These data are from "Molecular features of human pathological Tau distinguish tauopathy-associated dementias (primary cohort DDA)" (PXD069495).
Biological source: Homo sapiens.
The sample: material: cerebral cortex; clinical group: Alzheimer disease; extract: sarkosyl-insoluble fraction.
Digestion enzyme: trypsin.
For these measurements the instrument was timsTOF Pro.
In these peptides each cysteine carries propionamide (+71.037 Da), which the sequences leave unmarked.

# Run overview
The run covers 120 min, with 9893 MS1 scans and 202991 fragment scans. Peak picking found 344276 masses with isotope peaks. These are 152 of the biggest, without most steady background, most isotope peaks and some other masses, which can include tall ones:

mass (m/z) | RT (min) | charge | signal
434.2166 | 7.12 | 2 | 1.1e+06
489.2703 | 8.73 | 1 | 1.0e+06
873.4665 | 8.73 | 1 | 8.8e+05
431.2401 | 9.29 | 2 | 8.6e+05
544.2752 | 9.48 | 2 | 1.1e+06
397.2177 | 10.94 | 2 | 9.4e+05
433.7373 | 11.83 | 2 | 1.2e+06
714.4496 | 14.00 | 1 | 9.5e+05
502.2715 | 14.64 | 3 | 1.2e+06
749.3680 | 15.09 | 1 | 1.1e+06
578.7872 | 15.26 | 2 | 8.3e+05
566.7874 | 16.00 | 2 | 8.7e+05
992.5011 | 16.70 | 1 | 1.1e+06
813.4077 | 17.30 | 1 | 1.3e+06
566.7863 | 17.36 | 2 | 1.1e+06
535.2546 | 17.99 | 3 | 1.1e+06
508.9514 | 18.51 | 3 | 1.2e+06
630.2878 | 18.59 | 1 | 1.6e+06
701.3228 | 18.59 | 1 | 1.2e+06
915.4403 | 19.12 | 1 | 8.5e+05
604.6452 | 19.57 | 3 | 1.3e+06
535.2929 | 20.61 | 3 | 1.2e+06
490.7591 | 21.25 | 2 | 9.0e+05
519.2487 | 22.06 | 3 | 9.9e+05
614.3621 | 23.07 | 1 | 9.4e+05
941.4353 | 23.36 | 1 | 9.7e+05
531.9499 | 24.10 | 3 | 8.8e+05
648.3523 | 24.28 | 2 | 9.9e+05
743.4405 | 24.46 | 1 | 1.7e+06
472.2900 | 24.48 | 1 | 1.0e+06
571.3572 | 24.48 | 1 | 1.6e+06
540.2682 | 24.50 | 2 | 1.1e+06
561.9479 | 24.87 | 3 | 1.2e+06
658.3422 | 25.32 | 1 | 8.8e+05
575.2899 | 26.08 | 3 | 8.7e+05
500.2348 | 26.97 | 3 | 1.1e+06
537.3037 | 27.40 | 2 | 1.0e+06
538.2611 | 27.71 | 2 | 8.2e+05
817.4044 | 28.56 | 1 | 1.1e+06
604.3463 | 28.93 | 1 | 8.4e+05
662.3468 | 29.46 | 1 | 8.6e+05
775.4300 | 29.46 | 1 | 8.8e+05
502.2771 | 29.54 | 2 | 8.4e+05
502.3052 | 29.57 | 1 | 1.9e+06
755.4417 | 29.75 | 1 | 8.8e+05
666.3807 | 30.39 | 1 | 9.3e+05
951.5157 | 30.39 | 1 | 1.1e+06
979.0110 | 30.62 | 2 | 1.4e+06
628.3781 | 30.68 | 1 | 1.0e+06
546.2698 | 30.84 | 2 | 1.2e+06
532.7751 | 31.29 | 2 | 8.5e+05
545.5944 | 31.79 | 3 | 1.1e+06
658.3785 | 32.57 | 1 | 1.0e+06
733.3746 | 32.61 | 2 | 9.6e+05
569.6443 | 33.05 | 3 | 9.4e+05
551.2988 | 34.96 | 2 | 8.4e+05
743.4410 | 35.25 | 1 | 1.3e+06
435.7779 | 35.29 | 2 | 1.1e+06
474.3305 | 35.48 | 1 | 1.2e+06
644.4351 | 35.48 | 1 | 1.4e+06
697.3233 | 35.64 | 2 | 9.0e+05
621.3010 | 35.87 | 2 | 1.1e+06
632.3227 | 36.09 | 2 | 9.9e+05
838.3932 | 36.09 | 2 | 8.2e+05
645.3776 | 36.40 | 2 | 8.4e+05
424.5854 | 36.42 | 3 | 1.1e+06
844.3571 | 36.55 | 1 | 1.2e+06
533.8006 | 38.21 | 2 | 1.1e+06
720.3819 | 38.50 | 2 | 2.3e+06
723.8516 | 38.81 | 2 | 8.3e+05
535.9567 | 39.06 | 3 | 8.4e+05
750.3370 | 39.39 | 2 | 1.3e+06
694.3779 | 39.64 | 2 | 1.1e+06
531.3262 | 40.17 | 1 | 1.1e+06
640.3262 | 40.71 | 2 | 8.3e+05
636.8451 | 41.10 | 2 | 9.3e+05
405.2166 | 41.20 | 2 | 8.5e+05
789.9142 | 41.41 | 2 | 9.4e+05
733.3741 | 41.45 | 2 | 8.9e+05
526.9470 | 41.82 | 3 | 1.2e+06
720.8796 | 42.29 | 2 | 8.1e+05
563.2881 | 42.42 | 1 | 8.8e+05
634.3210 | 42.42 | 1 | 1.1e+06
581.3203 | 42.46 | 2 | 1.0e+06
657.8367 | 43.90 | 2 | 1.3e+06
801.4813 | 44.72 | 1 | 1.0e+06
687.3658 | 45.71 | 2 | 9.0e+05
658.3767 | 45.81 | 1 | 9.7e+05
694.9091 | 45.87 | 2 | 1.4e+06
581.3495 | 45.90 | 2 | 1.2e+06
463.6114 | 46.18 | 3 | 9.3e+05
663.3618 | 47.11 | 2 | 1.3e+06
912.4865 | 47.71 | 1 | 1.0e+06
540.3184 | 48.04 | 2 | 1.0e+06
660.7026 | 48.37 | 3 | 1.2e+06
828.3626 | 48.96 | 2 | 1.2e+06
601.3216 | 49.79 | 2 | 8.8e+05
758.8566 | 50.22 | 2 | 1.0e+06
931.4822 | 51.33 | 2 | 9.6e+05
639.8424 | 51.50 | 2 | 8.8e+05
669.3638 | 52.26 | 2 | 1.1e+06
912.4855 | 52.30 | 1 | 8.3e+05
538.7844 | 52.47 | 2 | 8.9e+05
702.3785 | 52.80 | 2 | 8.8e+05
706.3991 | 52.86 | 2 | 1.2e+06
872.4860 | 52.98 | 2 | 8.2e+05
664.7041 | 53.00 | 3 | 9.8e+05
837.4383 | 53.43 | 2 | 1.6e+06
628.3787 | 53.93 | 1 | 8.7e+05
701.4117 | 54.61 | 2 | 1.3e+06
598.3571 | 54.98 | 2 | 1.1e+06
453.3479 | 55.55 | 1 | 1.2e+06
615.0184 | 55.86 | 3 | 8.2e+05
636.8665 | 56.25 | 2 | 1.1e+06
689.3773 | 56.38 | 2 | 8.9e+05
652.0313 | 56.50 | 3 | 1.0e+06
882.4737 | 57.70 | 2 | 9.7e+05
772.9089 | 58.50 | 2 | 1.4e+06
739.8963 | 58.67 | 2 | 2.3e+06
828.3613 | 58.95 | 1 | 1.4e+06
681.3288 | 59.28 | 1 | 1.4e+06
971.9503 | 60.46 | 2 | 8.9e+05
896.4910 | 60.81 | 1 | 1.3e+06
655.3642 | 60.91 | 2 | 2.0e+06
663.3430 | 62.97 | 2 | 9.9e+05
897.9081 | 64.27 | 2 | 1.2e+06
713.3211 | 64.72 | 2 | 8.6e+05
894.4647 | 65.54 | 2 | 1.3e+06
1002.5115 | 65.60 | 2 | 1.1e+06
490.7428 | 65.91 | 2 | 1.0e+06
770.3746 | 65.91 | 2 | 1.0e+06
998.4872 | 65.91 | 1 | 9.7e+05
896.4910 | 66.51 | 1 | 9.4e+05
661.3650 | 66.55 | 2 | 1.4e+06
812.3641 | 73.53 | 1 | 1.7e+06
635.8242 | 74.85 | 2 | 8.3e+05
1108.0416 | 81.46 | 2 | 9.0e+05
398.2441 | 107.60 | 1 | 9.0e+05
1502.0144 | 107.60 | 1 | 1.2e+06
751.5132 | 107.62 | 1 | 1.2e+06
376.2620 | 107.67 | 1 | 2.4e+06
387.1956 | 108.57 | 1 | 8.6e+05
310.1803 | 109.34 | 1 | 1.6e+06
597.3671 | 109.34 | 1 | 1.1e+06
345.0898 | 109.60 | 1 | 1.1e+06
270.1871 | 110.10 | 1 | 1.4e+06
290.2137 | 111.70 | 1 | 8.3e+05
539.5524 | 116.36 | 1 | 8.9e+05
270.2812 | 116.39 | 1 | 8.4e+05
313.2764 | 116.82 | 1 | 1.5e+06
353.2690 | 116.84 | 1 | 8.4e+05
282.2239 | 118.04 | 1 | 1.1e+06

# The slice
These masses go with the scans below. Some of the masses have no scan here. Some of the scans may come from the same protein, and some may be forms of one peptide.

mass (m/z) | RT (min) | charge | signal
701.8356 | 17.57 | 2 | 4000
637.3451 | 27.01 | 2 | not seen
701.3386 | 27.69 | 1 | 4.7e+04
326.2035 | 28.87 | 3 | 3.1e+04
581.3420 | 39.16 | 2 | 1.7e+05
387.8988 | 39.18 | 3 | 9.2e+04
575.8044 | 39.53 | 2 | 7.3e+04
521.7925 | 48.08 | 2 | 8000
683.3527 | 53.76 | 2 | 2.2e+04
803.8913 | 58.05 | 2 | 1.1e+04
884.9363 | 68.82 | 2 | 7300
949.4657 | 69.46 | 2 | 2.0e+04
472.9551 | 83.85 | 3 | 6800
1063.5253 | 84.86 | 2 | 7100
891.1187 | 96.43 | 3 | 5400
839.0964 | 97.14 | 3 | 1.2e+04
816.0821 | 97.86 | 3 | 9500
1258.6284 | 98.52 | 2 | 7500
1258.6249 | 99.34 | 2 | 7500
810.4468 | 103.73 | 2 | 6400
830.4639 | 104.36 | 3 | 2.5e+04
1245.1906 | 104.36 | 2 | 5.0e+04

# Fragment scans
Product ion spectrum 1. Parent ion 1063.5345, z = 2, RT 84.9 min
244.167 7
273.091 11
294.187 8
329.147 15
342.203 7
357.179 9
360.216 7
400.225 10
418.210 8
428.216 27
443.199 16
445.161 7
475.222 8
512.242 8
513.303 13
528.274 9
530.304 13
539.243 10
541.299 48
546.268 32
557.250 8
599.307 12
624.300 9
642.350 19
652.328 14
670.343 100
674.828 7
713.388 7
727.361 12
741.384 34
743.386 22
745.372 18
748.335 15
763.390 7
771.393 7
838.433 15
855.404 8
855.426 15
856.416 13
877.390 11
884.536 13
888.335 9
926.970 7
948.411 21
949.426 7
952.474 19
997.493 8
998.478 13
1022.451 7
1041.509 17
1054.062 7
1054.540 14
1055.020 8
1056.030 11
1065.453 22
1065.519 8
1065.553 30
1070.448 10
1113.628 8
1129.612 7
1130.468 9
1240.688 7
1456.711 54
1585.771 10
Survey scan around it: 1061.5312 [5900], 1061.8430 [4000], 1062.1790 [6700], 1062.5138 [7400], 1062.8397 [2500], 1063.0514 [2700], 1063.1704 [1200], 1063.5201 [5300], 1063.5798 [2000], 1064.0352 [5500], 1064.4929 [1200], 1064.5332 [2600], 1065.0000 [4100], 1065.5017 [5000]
Peak labels: {"748.335": "y6", "877.390": "y7 +E", "948.411": "y8 +A", "1456.711": "y13", "1585.771": "y14 +E", "329.147": "b4", "428.216": "b5 +V", "541.299": "b6 +L", "670.343": "b7 +E", "838.433": "b9 +PA", "952.474": "b10 +N", "1065.553": "b11 +L", "652.328": "b7-H2O", "513.303": "a6", "642.350": "a7", "1054.540": "precursor-H2O²⁺", "1055.020": "precursor-NH3²⁺", "342.203": "EVL internal", "357.179": "AGEV internal"}
Best match: AAGEVLEPANLLAEEKDEDL (99%)
From: V-type proton ATPase subunit D (ATP6V1D, Q9Y5K8)

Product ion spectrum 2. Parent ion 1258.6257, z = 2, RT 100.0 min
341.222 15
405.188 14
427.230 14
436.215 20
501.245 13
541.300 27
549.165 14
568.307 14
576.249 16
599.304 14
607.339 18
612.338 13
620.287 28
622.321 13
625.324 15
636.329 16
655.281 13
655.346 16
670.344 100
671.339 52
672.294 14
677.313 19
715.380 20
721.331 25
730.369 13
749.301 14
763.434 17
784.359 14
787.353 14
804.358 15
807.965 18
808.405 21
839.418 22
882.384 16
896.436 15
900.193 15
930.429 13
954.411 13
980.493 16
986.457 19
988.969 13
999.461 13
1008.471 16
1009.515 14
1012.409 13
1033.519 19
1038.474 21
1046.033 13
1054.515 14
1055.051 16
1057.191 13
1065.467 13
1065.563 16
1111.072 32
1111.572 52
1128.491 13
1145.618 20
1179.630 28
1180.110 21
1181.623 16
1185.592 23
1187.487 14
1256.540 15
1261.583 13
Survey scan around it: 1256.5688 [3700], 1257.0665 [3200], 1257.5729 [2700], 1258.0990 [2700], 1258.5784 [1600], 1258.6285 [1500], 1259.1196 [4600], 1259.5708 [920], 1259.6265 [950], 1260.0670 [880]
Peak labels: {"636.329": "y5", "839.418": "y14²⁺", "541.300": "b6", "670.344": "b7 +E", "1065.563": "b11", "1111.072": "b21²⁺", "341.222": "NLL internal", "1111.572": "b21²⁺+i"}
Best match: AAGEVLEPANLLAEEKDEDLLFE at M+1 (20%) or AAGEVLEPAN(deam)LLAEEKDEDLLFE (15%)
Deamidation and a 13C precursor both add about 1 Da.
From: V-type proton ATPase subunit D (ATP6V1D, Q9Y5K8), if the peptide is right

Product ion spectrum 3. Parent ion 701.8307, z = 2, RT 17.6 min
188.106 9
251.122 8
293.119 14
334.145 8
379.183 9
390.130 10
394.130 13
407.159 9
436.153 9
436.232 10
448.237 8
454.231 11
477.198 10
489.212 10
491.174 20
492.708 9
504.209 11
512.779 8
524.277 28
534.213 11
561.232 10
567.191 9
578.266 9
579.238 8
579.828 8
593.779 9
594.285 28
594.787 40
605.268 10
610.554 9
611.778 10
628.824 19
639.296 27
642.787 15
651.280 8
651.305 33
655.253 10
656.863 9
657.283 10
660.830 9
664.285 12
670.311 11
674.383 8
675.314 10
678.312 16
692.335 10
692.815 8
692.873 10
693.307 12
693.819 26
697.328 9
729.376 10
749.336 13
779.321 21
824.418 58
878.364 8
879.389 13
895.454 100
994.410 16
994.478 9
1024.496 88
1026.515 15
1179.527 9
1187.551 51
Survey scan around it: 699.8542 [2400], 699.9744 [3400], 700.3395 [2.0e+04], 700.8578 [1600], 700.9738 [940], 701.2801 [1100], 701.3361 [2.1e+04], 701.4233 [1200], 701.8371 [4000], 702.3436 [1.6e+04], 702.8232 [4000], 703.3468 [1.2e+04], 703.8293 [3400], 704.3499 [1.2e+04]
Peak labels: {"524.277": "y4", "639.296": "y5 +D", "824.418": "y7 +GK", "895.454": "y8 +A", "448.237": "y8²⁺", "1024.496": "y9 +E", "1187.551": "y10 +Y", "594.285": "y10²⁺", "651.305": "y11²⁺ +N", "579.238": "b5", "879.389": "b8 +GKD", "994.410": "b9 +D", "642.787": "y11-NH3²⁺", "491.174": "b4-NH3", "561.232": "b5-H2O", "188.106": "a2", "692.815": "precursor-H2O²⁺", "693.307": "precursor-NH3²⁺", "407.159": "NYE internal", "594.787": "y10²⁺+i"}
Best match: TNYEAGKDDYVK (99%)
From: Glutathione S-transferase P (GSTP1, P09211)

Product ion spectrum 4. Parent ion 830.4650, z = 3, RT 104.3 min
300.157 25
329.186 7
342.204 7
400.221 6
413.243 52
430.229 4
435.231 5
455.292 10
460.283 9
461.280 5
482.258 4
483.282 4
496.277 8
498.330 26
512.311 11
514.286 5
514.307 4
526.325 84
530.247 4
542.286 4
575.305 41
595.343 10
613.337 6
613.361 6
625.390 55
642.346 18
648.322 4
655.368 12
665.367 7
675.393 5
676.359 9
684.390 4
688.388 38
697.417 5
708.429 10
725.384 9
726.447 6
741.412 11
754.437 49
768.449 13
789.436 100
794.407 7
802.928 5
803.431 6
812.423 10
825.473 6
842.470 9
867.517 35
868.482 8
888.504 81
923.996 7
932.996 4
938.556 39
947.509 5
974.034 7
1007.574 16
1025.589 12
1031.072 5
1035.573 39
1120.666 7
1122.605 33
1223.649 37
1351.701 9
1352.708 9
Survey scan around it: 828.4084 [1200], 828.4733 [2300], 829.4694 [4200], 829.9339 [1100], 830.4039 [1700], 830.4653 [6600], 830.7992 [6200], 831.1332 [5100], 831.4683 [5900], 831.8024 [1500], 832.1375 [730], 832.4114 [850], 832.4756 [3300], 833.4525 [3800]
Peak labels: {"460.283": "y4", "575.305": "y5 +D", "688.388": "y6 +L", "789.436": "y7 +T", "888.504": "y8 +V", "1035.573": "y9 +F", "1122.605": "y10 +S", "1223.649": "y11 +T", "1351.701": "y12 +Q", "676.359": "y12²⁺", "868.482": "y16²⁺", "932.996": "y17²⁺ +E", "300.157": "b3 +AVE", "413.243": "b4 +L", "526.325": "b5 +L", "625.390": "b6 +V", "754.437": "b7 +E", "867.517": "b8 +L", "938.556": "b9 +A", "1025.589": "b10 +S", "802.928": "y15-H2O²⁺", "803.431": "y15-NH3²⁺", "923.996": "y17-H2O²⁺", "974.034": "y18-NH3²⁺", "1007.574": "b10-H2O", "1120.666": "b11-H2O", "498.330": "a5", "342.204": "VEL internal", "400.221": "ASLQ internal", "430.229": "SLQT internal", "1352.708": "y12+i"}
Best match: AVELLVELASLQTSFVTLDEAIK (99%)
From: V-type proton ATPase subunit D (ATP6V1D, Q9Y5K8)

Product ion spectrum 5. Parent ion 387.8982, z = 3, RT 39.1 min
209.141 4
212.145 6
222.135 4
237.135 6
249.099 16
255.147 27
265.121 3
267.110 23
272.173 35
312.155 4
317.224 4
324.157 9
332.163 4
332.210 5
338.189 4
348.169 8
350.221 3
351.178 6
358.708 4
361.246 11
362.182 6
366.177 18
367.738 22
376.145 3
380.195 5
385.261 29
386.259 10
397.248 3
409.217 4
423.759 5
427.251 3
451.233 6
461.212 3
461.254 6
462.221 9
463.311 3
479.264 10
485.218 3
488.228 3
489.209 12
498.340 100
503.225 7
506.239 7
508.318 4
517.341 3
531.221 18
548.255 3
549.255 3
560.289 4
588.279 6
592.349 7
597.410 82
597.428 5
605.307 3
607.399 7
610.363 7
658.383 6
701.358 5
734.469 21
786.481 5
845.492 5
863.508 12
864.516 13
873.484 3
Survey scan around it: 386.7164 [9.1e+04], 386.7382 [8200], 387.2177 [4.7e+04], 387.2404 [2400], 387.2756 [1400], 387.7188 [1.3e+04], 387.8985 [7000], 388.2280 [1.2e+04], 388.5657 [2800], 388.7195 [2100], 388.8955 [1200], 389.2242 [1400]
Peak labels: {"272.173": "y2 +PR", "385.261": "y3 +I", "498.340": "y4 +I", "597.410": "y5 +V", "734.469": "y6 +H", "367.738": "y6²⁺", "863.508": "y7 +E", "255.147": "y2-NH3", "845.492": "y7-H2O", "548.255": "b5-NH3", "324.157": "b6-NH3²⁺", "873.484": "b8-NH3", "209.141": "HV-CO internal", "237.135": "HV internal", "249.099": "EH-H2O internal", "267.110": "EH internal", "348.169": "EHV-H2O internal", "350.221": "HVI internal", "362.182": "IEH-H2O internal", "366.177": "EHV internal", "380.195": "IEH internal", "451.233": "AIEH internal", "479.264": "IEHV internal", "864.516": "y7+i"}
Best match: NAIEHVIIPR (99%)
From: V-type proton ATPase subunit D (ATP6V1D, Q9Y5K8)

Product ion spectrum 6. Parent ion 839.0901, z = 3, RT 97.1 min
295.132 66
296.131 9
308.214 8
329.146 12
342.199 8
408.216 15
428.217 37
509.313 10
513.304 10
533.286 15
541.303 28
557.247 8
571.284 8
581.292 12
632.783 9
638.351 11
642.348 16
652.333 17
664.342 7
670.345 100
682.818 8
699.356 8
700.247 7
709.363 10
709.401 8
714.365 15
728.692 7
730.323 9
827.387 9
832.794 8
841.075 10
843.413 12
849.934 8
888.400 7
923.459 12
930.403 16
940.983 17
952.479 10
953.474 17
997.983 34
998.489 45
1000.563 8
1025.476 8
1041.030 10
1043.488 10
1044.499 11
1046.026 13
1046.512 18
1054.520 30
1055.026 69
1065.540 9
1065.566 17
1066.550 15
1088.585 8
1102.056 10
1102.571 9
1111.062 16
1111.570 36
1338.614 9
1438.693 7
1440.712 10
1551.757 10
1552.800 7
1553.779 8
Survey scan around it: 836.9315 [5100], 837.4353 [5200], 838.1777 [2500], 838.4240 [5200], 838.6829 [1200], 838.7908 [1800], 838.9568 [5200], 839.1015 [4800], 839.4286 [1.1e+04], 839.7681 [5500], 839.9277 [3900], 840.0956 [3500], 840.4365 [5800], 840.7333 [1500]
Relative to scan 1, the neutral mass is about 389.19 Da heavier. The peaks in common include that scan's b4, b5, b6, b7, b10 and b11.
Peak labels: {"295.132": "y2 +FE", "408.216": "y3 +L", "923.459": "y16²⁺", "329.146": "b4", "428.217": "b5 +V", "541.303": "b6 +L", "670.345": "b7 +E", "952.479": "b10 +PAN", "1065.566": "b11 +L", "997.983": "b19²⁺", "1054.520": "b20²⁺ +L", "1111.062": "b21²⁺ +L", "652.333": "b7-H2O", "1046.026": "b20-NH3²⁺", "1102.056": "b21-H2O²⁺", "1102.571": "b21-NH3²⁺", "513.304": "a6", "642.348": "a7", "509.313": "PANLL internal", "998.489": "b19²⁺+i", "1055.026": "b20²⁺+i", "1111.570": "b21²⁺+i"}
Best match: AAGEVLEPANLLAEEKDEDLLFE (90%)
From: V-type proton ATPase subunit D (ATP6V1D, Q9Y5K8)

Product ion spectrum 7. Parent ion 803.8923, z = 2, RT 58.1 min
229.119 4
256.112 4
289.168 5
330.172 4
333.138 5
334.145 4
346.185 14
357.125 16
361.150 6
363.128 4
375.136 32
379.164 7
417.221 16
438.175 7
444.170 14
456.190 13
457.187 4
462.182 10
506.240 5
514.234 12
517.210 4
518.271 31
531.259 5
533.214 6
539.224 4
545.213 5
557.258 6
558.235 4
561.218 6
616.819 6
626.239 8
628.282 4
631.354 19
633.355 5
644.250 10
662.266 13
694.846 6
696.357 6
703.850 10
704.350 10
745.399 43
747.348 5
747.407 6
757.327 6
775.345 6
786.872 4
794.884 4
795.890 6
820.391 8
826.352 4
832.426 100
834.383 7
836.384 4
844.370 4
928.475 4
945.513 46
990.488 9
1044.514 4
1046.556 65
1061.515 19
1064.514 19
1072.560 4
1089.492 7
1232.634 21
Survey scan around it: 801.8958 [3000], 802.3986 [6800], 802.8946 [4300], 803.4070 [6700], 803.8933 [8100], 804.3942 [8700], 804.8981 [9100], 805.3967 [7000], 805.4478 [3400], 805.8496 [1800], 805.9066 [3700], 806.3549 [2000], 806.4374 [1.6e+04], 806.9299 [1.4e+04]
Peak labels: {"346.185": "y3 +GNR", "417.221": "y4 +A", "518.271": "y5 +T", "631.354": "y6 +I", "745.399": "y7 +N", "832.426": "y8 +S", "945.513": "y9 +I", "1046.556": "y10 +T", "1232.634": "y11 +W", "616.819": "y11²⁺", "703.850": "y12²⁺ +C", "375.136": "b3 +EAC", "561.218": "b4 +W", "662.266": "b5 +T", "775.345": "b6 +I", "1089.492": "b9 +SNI", "928.475": "y9-NH3", "694.846": "y12-H2O²⁺", "357.125": "b3-H2O", "644.250": "b5-H2O", "757.327": "b6-H2O", "844.370": "b7-H2O", "747.348": "a6", "1061.515": "a9", "794.884": "precursor-H2O²⁺", "444.170": "CWT-H2O internal", "462.182": "CWT internal", "704.350": "y12²⁺+i"}
Best match: EACWTISNITAGNR (99%)
From: Importin subunit alpha-7 (KPNA6, O60684) (or a close relative)

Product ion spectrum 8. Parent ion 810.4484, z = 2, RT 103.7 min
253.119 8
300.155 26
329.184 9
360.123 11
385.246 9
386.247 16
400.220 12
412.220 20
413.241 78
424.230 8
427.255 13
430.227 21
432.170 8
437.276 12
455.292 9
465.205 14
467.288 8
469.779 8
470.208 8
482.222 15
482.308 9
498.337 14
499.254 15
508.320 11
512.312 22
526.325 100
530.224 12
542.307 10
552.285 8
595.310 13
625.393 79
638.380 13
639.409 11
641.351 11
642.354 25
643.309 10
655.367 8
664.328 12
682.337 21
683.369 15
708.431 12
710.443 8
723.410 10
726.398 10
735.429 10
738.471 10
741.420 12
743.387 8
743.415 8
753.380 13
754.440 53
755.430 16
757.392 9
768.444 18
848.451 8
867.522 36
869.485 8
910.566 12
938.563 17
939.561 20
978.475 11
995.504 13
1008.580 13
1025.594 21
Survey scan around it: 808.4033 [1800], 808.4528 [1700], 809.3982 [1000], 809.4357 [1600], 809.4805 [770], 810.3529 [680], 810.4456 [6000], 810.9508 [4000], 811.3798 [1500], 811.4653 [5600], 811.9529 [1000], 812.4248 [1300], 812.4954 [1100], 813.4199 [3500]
Compared with scan 4, the neutral mass is about 869.49 Da lighter. The peaks in common include that scan's b3, b4, b5, b6, b7, b8, b9 and b10. Shifted by that mass: that scan's y10 to 253.119 (y2 here), y12 to 482.222 (y4 here).
Peak labels: {"253.119": "y2 +SF", "482.222": "y4 +QT", "595.310": "y5 +L", "682.337": "y6 +S", "753.380": "y7 +A", "995.504": "y9 +EL", "300.155": "b3 +AVE", "413.241": "b4 +L", "526.325": "b5 +L", "625.393": "b6 +V", "754.440": "b7 +E", "867.522": "b8 +L", "938.563": "b9 +A", "1025.594": "b10 +S", "465.205": "y4-NH3", "664.328": "y6-H2O", "848.451": "y8-H2O", "978.475": "y9-NH3", "508.320": "b5-H2O", "385.246": "a4", "910.566": "a9", "329.184": "SLQ internal", "400.220": "ASLQ internal", "939.561": "b9+i"}
Best match: AVELLVELASLQTSF (99%)
From: V-type proton ATPase subunit D (ATP6V1D, Q9Y5K8)

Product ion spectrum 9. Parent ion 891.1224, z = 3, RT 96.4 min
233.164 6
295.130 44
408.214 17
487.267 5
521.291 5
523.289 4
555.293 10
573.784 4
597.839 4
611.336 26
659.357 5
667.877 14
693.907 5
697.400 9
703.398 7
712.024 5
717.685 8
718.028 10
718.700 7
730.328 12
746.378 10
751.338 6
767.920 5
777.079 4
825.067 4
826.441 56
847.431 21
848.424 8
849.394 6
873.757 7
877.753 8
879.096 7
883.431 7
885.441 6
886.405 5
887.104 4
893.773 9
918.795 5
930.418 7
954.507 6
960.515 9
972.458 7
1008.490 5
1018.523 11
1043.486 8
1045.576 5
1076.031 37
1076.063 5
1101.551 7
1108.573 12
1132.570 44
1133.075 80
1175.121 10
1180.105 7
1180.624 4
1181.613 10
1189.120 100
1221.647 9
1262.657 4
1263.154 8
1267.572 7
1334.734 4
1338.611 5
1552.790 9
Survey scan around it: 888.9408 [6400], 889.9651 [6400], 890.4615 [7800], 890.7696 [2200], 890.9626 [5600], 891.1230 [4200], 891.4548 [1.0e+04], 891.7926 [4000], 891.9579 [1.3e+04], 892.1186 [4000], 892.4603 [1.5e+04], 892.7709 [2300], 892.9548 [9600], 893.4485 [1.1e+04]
Compared with scan 6, the neutral mass is about 156.10 Da heavier. Recurring here: that scan's y2 and y3. Moved by the same mass, divided by the ion's charge: scan 6's b6 to 697.400 (b7 here), b7 to 826.441 (b8 here), b10 to 1108.573 (b11 here), b11 to 1221.647 (b12 here), b19²⁺ to 1076.031 (b20²⁺ here).
Peak labels: {"295.130": "y2 +FE", "408.214": "y3 +L", "521.291": "y4 +L", "1008.490": "y8", "697.400": "b7", "826.441": "b8 +E", "1108.573": "b11 +PAN", "1221.647": "b12 +L", "611.336": "b12²⁺", "1334.734": "b13 +L", "667.877": "b13²⁺", "703.398": "b14²⁺ +A", "767.920": "b15²⁺ +E", "1018.523": "b19²⁺", "1076.031": "b20²⁺ +D", "1132.570": "b21²⁺ +L", "1189.120": "b22²⁺ +L", "1262.657": "b23²⁺ +F", "659.357": "b13-NH3²⁺", "1180.105": "b22-H2O²⁺", "1180.624": "b22-NH3²⁺", "885.441": "precursor-NH3³⁺", "1133.075": "b21²⁺+i", "1263.154": "b23²⁺+i"}
Best match: RAAGEVLEPANLLAEEKDEDLLFE (99%)
From: V-type proton ATPase subunit D (ATP6V1D, Q9Y5K8)

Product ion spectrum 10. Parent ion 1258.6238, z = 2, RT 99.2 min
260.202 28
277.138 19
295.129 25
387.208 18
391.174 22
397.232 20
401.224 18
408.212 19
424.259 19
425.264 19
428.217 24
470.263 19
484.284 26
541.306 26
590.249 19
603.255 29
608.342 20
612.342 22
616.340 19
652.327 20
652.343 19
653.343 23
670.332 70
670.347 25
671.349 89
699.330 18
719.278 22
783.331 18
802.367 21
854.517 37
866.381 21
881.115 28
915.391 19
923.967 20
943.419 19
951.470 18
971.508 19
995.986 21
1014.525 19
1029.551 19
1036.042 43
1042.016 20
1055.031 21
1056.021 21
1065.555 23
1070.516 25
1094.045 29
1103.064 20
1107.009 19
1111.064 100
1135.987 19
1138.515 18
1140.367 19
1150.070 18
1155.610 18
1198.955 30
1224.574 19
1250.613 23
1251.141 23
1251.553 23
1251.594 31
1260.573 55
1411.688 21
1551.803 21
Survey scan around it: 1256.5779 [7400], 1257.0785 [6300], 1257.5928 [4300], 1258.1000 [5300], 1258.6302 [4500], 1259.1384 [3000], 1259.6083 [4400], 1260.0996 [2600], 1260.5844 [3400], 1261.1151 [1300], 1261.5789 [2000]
Peak labels: nothing assigned
Best match: not identified

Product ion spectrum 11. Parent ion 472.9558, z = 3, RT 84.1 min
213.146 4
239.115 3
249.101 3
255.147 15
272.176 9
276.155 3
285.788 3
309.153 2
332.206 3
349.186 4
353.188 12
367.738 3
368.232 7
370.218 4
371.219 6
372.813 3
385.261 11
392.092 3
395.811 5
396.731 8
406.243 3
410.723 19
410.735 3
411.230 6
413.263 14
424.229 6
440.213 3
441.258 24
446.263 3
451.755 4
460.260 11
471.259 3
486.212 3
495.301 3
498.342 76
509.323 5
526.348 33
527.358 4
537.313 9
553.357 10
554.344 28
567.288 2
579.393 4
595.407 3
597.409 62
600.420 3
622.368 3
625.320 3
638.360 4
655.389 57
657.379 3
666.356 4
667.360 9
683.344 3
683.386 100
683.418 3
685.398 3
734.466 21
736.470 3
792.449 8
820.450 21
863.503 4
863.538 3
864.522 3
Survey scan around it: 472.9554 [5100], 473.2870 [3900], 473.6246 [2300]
Compared with scan 5, this peptide measures about 255.17 Da heavier. Shared peaks include scan 5's y2, y3, y4, y5, y6, y6²⁺ and y7.
Peak labels: {"272.176": "y2 +PR", "385.261": "y3 +I", "498.342": "y4 +I", "597.409": "y5 +V", "734.466": "y6 +H", "367.738": "y6²⁺", "863.503": "y7 +E", "370.218": "b3 +RVN", "441.258": "b4 +A", "554.344": "b5 +I", "683.386": "b6 +E", "820.450": "b7 +H", "410.723": "b7²⁺", "460.260": "b8²⁺ +V", "255.147": "y2-NH3", "368.232": "y3-NH3", "622.368": "y11-NH3²⁺", "353.188": "b3-NH3", "424.229": "b4-NH3", "537.313": "b5-NH3", "666.356": "b6-NH3", "413.263": "a4", "526.348": "a5", "655.389": "a6", "792.449": "a7"}
Best match: RVNAIEHVIIPR (99%)
From: V-type proton ATPase subunit D (ATP6V1D, Q9Y5K8)

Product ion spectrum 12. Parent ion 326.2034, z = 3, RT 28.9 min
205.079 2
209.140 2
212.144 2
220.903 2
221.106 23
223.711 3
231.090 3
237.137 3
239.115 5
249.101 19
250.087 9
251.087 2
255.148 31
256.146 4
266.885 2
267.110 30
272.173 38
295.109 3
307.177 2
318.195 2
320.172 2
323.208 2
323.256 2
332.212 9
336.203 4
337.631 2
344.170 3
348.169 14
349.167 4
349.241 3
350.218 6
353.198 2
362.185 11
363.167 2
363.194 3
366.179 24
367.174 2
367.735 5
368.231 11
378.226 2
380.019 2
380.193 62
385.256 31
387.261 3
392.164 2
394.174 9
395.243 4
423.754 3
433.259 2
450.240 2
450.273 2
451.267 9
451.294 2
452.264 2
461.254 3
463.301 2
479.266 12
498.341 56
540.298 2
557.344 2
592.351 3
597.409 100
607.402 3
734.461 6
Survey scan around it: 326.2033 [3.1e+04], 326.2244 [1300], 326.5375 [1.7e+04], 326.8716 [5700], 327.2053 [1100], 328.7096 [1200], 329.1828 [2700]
Against scan 5, the neutral mass is about 185.08 Da lighter. Shared peaks include scan 5's y2, y3, y4, y5, y6 and y6²⁺.
Peak labels: {"272.173": "y2 +PR", "385.256": "y3 +I", "498.341": "y4 +I", "597.409": "y5 +V", "734.461": "y6 +H", "367.735": "y6²⁺", "380.193": "b3 +IEH", "479.266": "b4 +V", "592.351": "b5 +I", "255.148": "y2-NH3", "368.231": "y3-NH3", "362.185": "b3-H2O", "461.254": "b4-H2O", "451.267": "a4", "209.140": "HV-CO internal", "237.137": "HV internal", "239.115": "EH-CO internal", "249.101": "EH-H2O internal", "267.110": "EH internal", "348.169": "EHV-H2O internal", "350.218": "HVI internal", "366.179": "EHV internal", "463.301": "HVII internal"}
Best match: IEHVIIPR (99%)
From: V-type proton ATPase subunit D (ATP6V1D, Q9Y5K8)

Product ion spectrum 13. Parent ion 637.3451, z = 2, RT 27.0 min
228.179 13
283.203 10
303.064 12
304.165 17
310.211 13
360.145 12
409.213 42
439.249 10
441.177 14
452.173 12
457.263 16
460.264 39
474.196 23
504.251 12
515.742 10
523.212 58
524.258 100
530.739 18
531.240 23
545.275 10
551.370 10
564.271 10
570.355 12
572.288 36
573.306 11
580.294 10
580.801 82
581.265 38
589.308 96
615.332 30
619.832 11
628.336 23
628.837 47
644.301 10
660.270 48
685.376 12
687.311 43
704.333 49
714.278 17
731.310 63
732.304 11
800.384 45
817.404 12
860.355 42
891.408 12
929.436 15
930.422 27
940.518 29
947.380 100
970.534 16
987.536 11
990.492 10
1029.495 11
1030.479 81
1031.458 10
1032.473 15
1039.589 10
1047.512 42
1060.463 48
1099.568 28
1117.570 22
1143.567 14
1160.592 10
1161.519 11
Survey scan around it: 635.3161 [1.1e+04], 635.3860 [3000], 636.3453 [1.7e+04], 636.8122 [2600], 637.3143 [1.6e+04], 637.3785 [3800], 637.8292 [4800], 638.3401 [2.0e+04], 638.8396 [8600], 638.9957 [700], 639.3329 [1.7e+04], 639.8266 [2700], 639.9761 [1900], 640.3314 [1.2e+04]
Peak labels: {"304.165": "y2 +ER", "460.264": "y3 +R", "589.308": "y4 +E", "704.333": "y5 +D", "817.404": "y6 +L", "409.213": "y6²⁺", "1047.512": "y8 +TE", "524.258": "y8²⁺", "1160.592": "y9 +I", "580.801": "y9²⁺", "457.263": "b4", "570.355": "b5 +L", "685.376": "b6 +D", "970.534": "b8 +ER", "1099.568": "b9 +E", "572.288": "y4-NH3", "687.311": "y5-NH3", "800.384": "y6-NH3", "929.436": "y7-NH3", "1029.495": "y8-H2O", "1030.479": "y8-NH3", "515.742": "y8-NH3²⁺", "1143.567": "y9-NH3", "310.211": "b3-H2O", "439.249": "b4-H2O", "628.336": "precursor-H2O²⁺", "628.837": "precursor-NH3²⁺"}
Best match: IITELDERER (99%)
From: V-type proton ATPase subunit D (ATP6V1D, Q9Y5K8)

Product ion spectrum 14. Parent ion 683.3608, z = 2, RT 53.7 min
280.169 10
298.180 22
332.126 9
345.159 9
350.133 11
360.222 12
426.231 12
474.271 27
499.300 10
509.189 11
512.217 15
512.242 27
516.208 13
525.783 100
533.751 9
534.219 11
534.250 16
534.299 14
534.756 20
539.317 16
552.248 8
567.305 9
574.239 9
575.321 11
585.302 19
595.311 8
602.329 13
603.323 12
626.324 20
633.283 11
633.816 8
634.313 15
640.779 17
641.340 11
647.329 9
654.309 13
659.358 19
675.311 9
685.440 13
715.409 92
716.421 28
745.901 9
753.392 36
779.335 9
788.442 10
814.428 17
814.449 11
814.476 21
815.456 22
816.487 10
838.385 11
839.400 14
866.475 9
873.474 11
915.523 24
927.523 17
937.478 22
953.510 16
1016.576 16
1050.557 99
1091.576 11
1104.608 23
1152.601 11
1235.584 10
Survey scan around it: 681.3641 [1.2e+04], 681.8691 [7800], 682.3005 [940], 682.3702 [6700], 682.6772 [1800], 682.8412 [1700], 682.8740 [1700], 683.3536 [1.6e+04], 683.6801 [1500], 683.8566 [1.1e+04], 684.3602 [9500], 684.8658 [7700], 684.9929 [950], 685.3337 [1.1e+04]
Peak labels: {"360.222": "y3 +VNK", "474.271": "y4 +N", "602.329": "y5 +Q", "715.409": "y6 +I", "814.476": "y7 +V", "915.523": "y8 +T", "1016.576": "y9 +T", "350.133": "b3 +DFS", "585.302": "y5-NH3", "332.126": "b3-H2O", "534.219": "b5-H2O", "633.283": "b6-H2O"}
Best match: DFSTTVIQNVNK (99%)
From: V-type proton ATPase subunit D (ATP6V1D, Q9Y5K8)

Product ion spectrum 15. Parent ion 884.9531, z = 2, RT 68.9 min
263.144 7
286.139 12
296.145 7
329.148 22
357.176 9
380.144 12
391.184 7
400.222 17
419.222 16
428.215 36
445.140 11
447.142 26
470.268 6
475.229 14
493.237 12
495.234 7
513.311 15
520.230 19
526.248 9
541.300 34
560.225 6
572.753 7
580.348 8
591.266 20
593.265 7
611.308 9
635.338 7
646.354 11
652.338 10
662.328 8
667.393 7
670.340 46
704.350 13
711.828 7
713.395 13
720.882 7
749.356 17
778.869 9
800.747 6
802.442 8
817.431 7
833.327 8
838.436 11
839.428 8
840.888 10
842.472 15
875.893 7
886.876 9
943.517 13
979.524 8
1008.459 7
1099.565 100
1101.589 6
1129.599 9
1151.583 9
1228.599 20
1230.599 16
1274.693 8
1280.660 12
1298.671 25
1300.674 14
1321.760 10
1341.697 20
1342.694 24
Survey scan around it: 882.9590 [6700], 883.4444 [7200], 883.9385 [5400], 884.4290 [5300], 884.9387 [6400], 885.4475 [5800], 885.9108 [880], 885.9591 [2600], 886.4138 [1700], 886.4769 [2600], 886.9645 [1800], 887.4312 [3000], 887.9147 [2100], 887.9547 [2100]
Against scan 1, this peptide measures about 357.16 Da lighter. The peaks in common include scan 1's b4, b5, b6, b7 and b9. Shifted by that mass: scan 1's y7 to 520.230 (y4 here), y13 to 1099.565 (y10 here), y14 to 1228.599 (y11 here).
Peak labels: {"391.184": "y3 +EKD", "520.230": "y4 +E", "591.266": "y5 +A", "704.350": "y6 +L", "817.431": "y7 +L", "1099.565": "y10 +PAN", "1228.599": "y11 +E", "1341.697": "y12 +L", "720.882": "y13²⁺ +V", "329.148": "b4", "428.215": "b5 +V", "541.300": "b6 +L", "670.340": "b7 +E", "838.436": "b9 +PA", "652.338": "b7-H2O", "400.222": "a5", "286.139": "GEV internal", "357.176": "AGEV internal", "580.348": "PANLLA internal", "1342.694": "y12+i"}
Best match: AAGEVLEPANLLAEEKD (99%)
From: V-type proton ATPase subunit D (ATP6V1D, Q9Y5K8)

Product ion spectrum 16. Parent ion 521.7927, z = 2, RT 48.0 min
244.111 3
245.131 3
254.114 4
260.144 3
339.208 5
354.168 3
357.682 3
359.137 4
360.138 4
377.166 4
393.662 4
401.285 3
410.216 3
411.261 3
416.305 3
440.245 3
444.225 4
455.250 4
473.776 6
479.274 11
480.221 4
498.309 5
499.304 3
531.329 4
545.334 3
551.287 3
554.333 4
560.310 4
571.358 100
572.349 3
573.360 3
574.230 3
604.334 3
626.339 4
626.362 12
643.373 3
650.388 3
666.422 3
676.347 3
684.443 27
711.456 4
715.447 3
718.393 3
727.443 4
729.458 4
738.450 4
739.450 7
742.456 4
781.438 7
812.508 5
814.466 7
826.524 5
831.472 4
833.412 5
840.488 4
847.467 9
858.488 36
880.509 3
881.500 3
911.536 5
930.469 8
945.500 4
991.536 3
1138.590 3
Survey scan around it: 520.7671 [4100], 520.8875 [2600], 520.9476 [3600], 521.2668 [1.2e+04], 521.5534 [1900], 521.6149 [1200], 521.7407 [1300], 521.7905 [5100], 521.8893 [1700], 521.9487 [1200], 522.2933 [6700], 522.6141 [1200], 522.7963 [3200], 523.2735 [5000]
Peak labels: {"571.358": "y5", "684.443": "y6 +L", "858.488": "y7 +C", "359.137": "b3 +SPC", "781.438": "b7", "554.333": "y5-NH3"}
Best match: SPCLPVLSR (98%)
From: Importin subunit alpha-7 (KPNA6, O60684)

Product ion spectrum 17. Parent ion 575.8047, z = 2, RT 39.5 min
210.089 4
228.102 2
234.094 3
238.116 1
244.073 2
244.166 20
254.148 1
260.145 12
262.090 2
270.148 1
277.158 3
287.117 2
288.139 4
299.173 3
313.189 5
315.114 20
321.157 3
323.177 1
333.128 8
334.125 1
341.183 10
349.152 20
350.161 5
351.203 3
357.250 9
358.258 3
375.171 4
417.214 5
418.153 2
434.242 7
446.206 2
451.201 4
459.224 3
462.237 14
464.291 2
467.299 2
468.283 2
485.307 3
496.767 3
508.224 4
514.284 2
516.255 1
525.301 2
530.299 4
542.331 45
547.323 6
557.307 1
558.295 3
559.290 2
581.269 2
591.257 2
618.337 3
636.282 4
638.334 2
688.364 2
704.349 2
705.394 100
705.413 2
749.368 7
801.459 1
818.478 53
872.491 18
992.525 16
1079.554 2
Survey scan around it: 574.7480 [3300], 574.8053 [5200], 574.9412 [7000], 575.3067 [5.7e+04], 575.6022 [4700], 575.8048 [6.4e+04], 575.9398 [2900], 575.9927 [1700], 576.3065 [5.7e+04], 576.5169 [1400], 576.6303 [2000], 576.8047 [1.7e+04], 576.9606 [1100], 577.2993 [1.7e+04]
Peak labels: {"244.166": "y2 +PK", "357.250": "y3 +L", "485.307": "y4 +Q", "542.331": "y5 +G", "705.394": "y6 +Y", "818.478": "y7 +L", "992.525": "y8 +C", "496.767": "y8²⁺", "1079.554": "y9 +S", "333.128": "b3 +ASC", "446.206": "b4 +L", "467.299": "y4-H2O", "468.283": "y4-NH3", "525.301": "y5-NH3", "688.364": "y6-NH3", "801.459": "y7-NH3", "315.114": "b3-H2O", "591.257": "b5-H2O", "260.145": "CL-CO internal", "288.139": "CL internal", "299.173": "GQL internal", "349.152": "YGQ internal", "375.171": "SCL internal", "451.201": "CLY internal", "462.237": "LYGQ internal", "508.224": "CLYG internal"}
Best match: ASCLYGQLPK (99%)
From: Glutathione S-transferase P (GSTP1, P09211)

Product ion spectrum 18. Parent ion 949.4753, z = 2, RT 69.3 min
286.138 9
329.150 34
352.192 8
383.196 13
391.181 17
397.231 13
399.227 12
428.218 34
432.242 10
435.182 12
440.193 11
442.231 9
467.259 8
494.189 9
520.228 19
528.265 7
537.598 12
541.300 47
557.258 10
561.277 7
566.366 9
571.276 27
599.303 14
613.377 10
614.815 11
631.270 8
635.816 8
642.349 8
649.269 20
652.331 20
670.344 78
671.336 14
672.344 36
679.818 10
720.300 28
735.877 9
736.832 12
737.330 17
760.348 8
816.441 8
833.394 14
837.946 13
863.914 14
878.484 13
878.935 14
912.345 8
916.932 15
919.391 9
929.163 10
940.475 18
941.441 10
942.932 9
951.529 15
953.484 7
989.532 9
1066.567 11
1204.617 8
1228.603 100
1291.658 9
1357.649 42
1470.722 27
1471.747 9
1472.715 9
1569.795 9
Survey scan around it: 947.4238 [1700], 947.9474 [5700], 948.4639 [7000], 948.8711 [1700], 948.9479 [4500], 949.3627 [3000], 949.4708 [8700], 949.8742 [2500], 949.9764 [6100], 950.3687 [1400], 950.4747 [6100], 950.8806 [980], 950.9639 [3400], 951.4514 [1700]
Relative to scan 15, this peptide measures about 129.04 Da heavier. The peaks in common include scan 15's b4, b5, b6 and b7. Shifted by that mass: that scan's y3 to 520.228 (y4 here), y4 to 649.269 (y5 here), y5 to 720.300 (y6 here), y6 to 833.394 (y7 here), y10 to 1228.603 (y11 here).
Peak labels: {"391.181": "y3 +KDE", "520.228": "y4 +E", "649.269": "y5 +E", "720.300": "y6 +A", "833.394": "y7 +L", "1228.603": "y11", "614.815": "y11²⁺", "1357.649": "y12 +E", "1470.722": "y13 +L", "735.877": "y13²⁺", "1569.795": "y14 +V", "329.150": "b4", "428.218": "b5 +V", "541.300": "b6 +L", "670.344": "b7 +E", "652.331": "b7-H2O", "642.349": "a7", "940.475": "precursor-H2O²⁺", "286.138": "GEV internal", "399.227": "GEVL internal"}
Best match: AAGEVLEPANLLAEEKDE (99%)
From: V-type proton ATPase subunit D (ATP6V1D, Q9Y5K8)

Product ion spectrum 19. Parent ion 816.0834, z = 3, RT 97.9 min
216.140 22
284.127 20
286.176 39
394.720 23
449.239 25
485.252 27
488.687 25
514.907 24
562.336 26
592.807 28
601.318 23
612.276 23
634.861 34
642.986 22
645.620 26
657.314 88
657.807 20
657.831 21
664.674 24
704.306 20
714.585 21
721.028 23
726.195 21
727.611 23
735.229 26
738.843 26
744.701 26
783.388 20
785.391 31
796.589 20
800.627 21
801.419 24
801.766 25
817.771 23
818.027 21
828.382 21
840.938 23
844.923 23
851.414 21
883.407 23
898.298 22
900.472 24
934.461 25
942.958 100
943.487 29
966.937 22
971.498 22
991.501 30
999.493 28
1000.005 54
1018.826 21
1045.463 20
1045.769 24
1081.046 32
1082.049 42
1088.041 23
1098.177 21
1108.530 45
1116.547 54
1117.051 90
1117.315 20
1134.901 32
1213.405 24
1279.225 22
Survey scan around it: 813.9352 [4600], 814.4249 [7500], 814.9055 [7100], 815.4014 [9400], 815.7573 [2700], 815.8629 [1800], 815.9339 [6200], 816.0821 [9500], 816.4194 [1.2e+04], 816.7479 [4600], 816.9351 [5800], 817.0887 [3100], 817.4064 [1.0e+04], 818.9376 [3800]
Peak labels: {"485.252": "y3 +FYR", "657.314": "y9²⁺", "942.958": "y14²⁺", "999.493": "y15²⁺ +I", "721.028": "y16³⁺ +Y", "1116.547": "y17²⁺ +A", "744.701": "y17³⁺", "286.176": "b3 +TLA", "449.239": "b4 +Y", "1117.051": "y17²⁺+i"}
Best match: TLAYIITELDEREREEFYR (90%)
From: V-type proton ATPase subunit D (ATP6V1D, Q9Y5K8)

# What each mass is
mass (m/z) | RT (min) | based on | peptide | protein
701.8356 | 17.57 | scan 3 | TNYEAGKDDYVK | GSTP1
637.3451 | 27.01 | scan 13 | IITELDERER | ATP6V1D
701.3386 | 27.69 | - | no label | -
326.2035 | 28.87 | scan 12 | IEHVIIPR | ATP6V1D
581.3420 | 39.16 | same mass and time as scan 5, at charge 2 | NAIEHVIIPR | ATP6V1D
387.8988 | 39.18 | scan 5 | NAIEHVIIPR | ATP6V1D
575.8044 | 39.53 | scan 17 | ASCLYGQLPK | GSTP1
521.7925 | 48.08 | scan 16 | SPCLPVLSR | KPNA6
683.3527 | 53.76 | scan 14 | DFSTTVIQNVNK | ATP6V1D
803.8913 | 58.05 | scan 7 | EACWTISNITAGNR | KPNA6 (or a close relative)
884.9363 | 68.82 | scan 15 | AAGEVLEPANLLAEEKD | ATP6V1D
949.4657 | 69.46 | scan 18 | AAGEVLEPANLLAEEKDE | ATP6V1D
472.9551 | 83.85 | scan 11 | RVNAIEHVIIPR | ATP6V1D
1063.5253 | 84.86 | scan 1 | AAGEVLEPANLLAEEKDEDL | ATP6V1D
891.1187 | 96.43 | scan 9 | RAAGEVLEPANLLAEEKDEDLLFE | ATP6V1D
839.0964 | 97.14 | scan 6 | AAGEVLEPANLLAEEKDEDLLFE | ATP6V1D
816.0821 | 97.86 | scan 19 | TLAYIITELDEREREEFYR | ATP6V1D
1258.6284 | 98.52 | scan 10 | no label | -
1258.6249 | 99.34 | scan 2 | AAGEVLEPANLLAEEKDEDLLFE at M+1 (only a guess) | ATP6V1D, if the peptide is right
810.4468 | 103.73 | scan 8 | AVELLVELASLQTSF | ATP6V1D
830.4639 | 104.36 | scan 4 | AVELLVELASLQTSFVTLDEAIK | ATP6V1D
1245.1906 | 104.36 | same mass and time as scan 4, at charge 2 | AVELLVELASLQTSFVTLDEAIK | ATP6V1D

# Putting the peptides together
- Scans 1, 4, 5, 6, 8, 9, 11, 12, 13, 14, 15, 18 and 19: 13 peptides of V-type proton ATPase subunit D (ATP6V1D, Q9Y5K8). These scans cover residues 78-89, 141-163, 168-179, 183-201 and 224-247 of its 247 residues. Scan 2 may belong here too.
- Scans 3 and 17: 2 peptides of Glutathione S-transferase P (GSTP1, P09211). These scans cover residues 46-55 and 110-121 of its 210 residues.
- Scans 7 and 16: 2 peptides of Importin subunit alpha-7 (KPNA6, O60684). These scans cover residues 251-259 and 355-368 of its 536 residues. 1 of the peptides could also come from a close relative.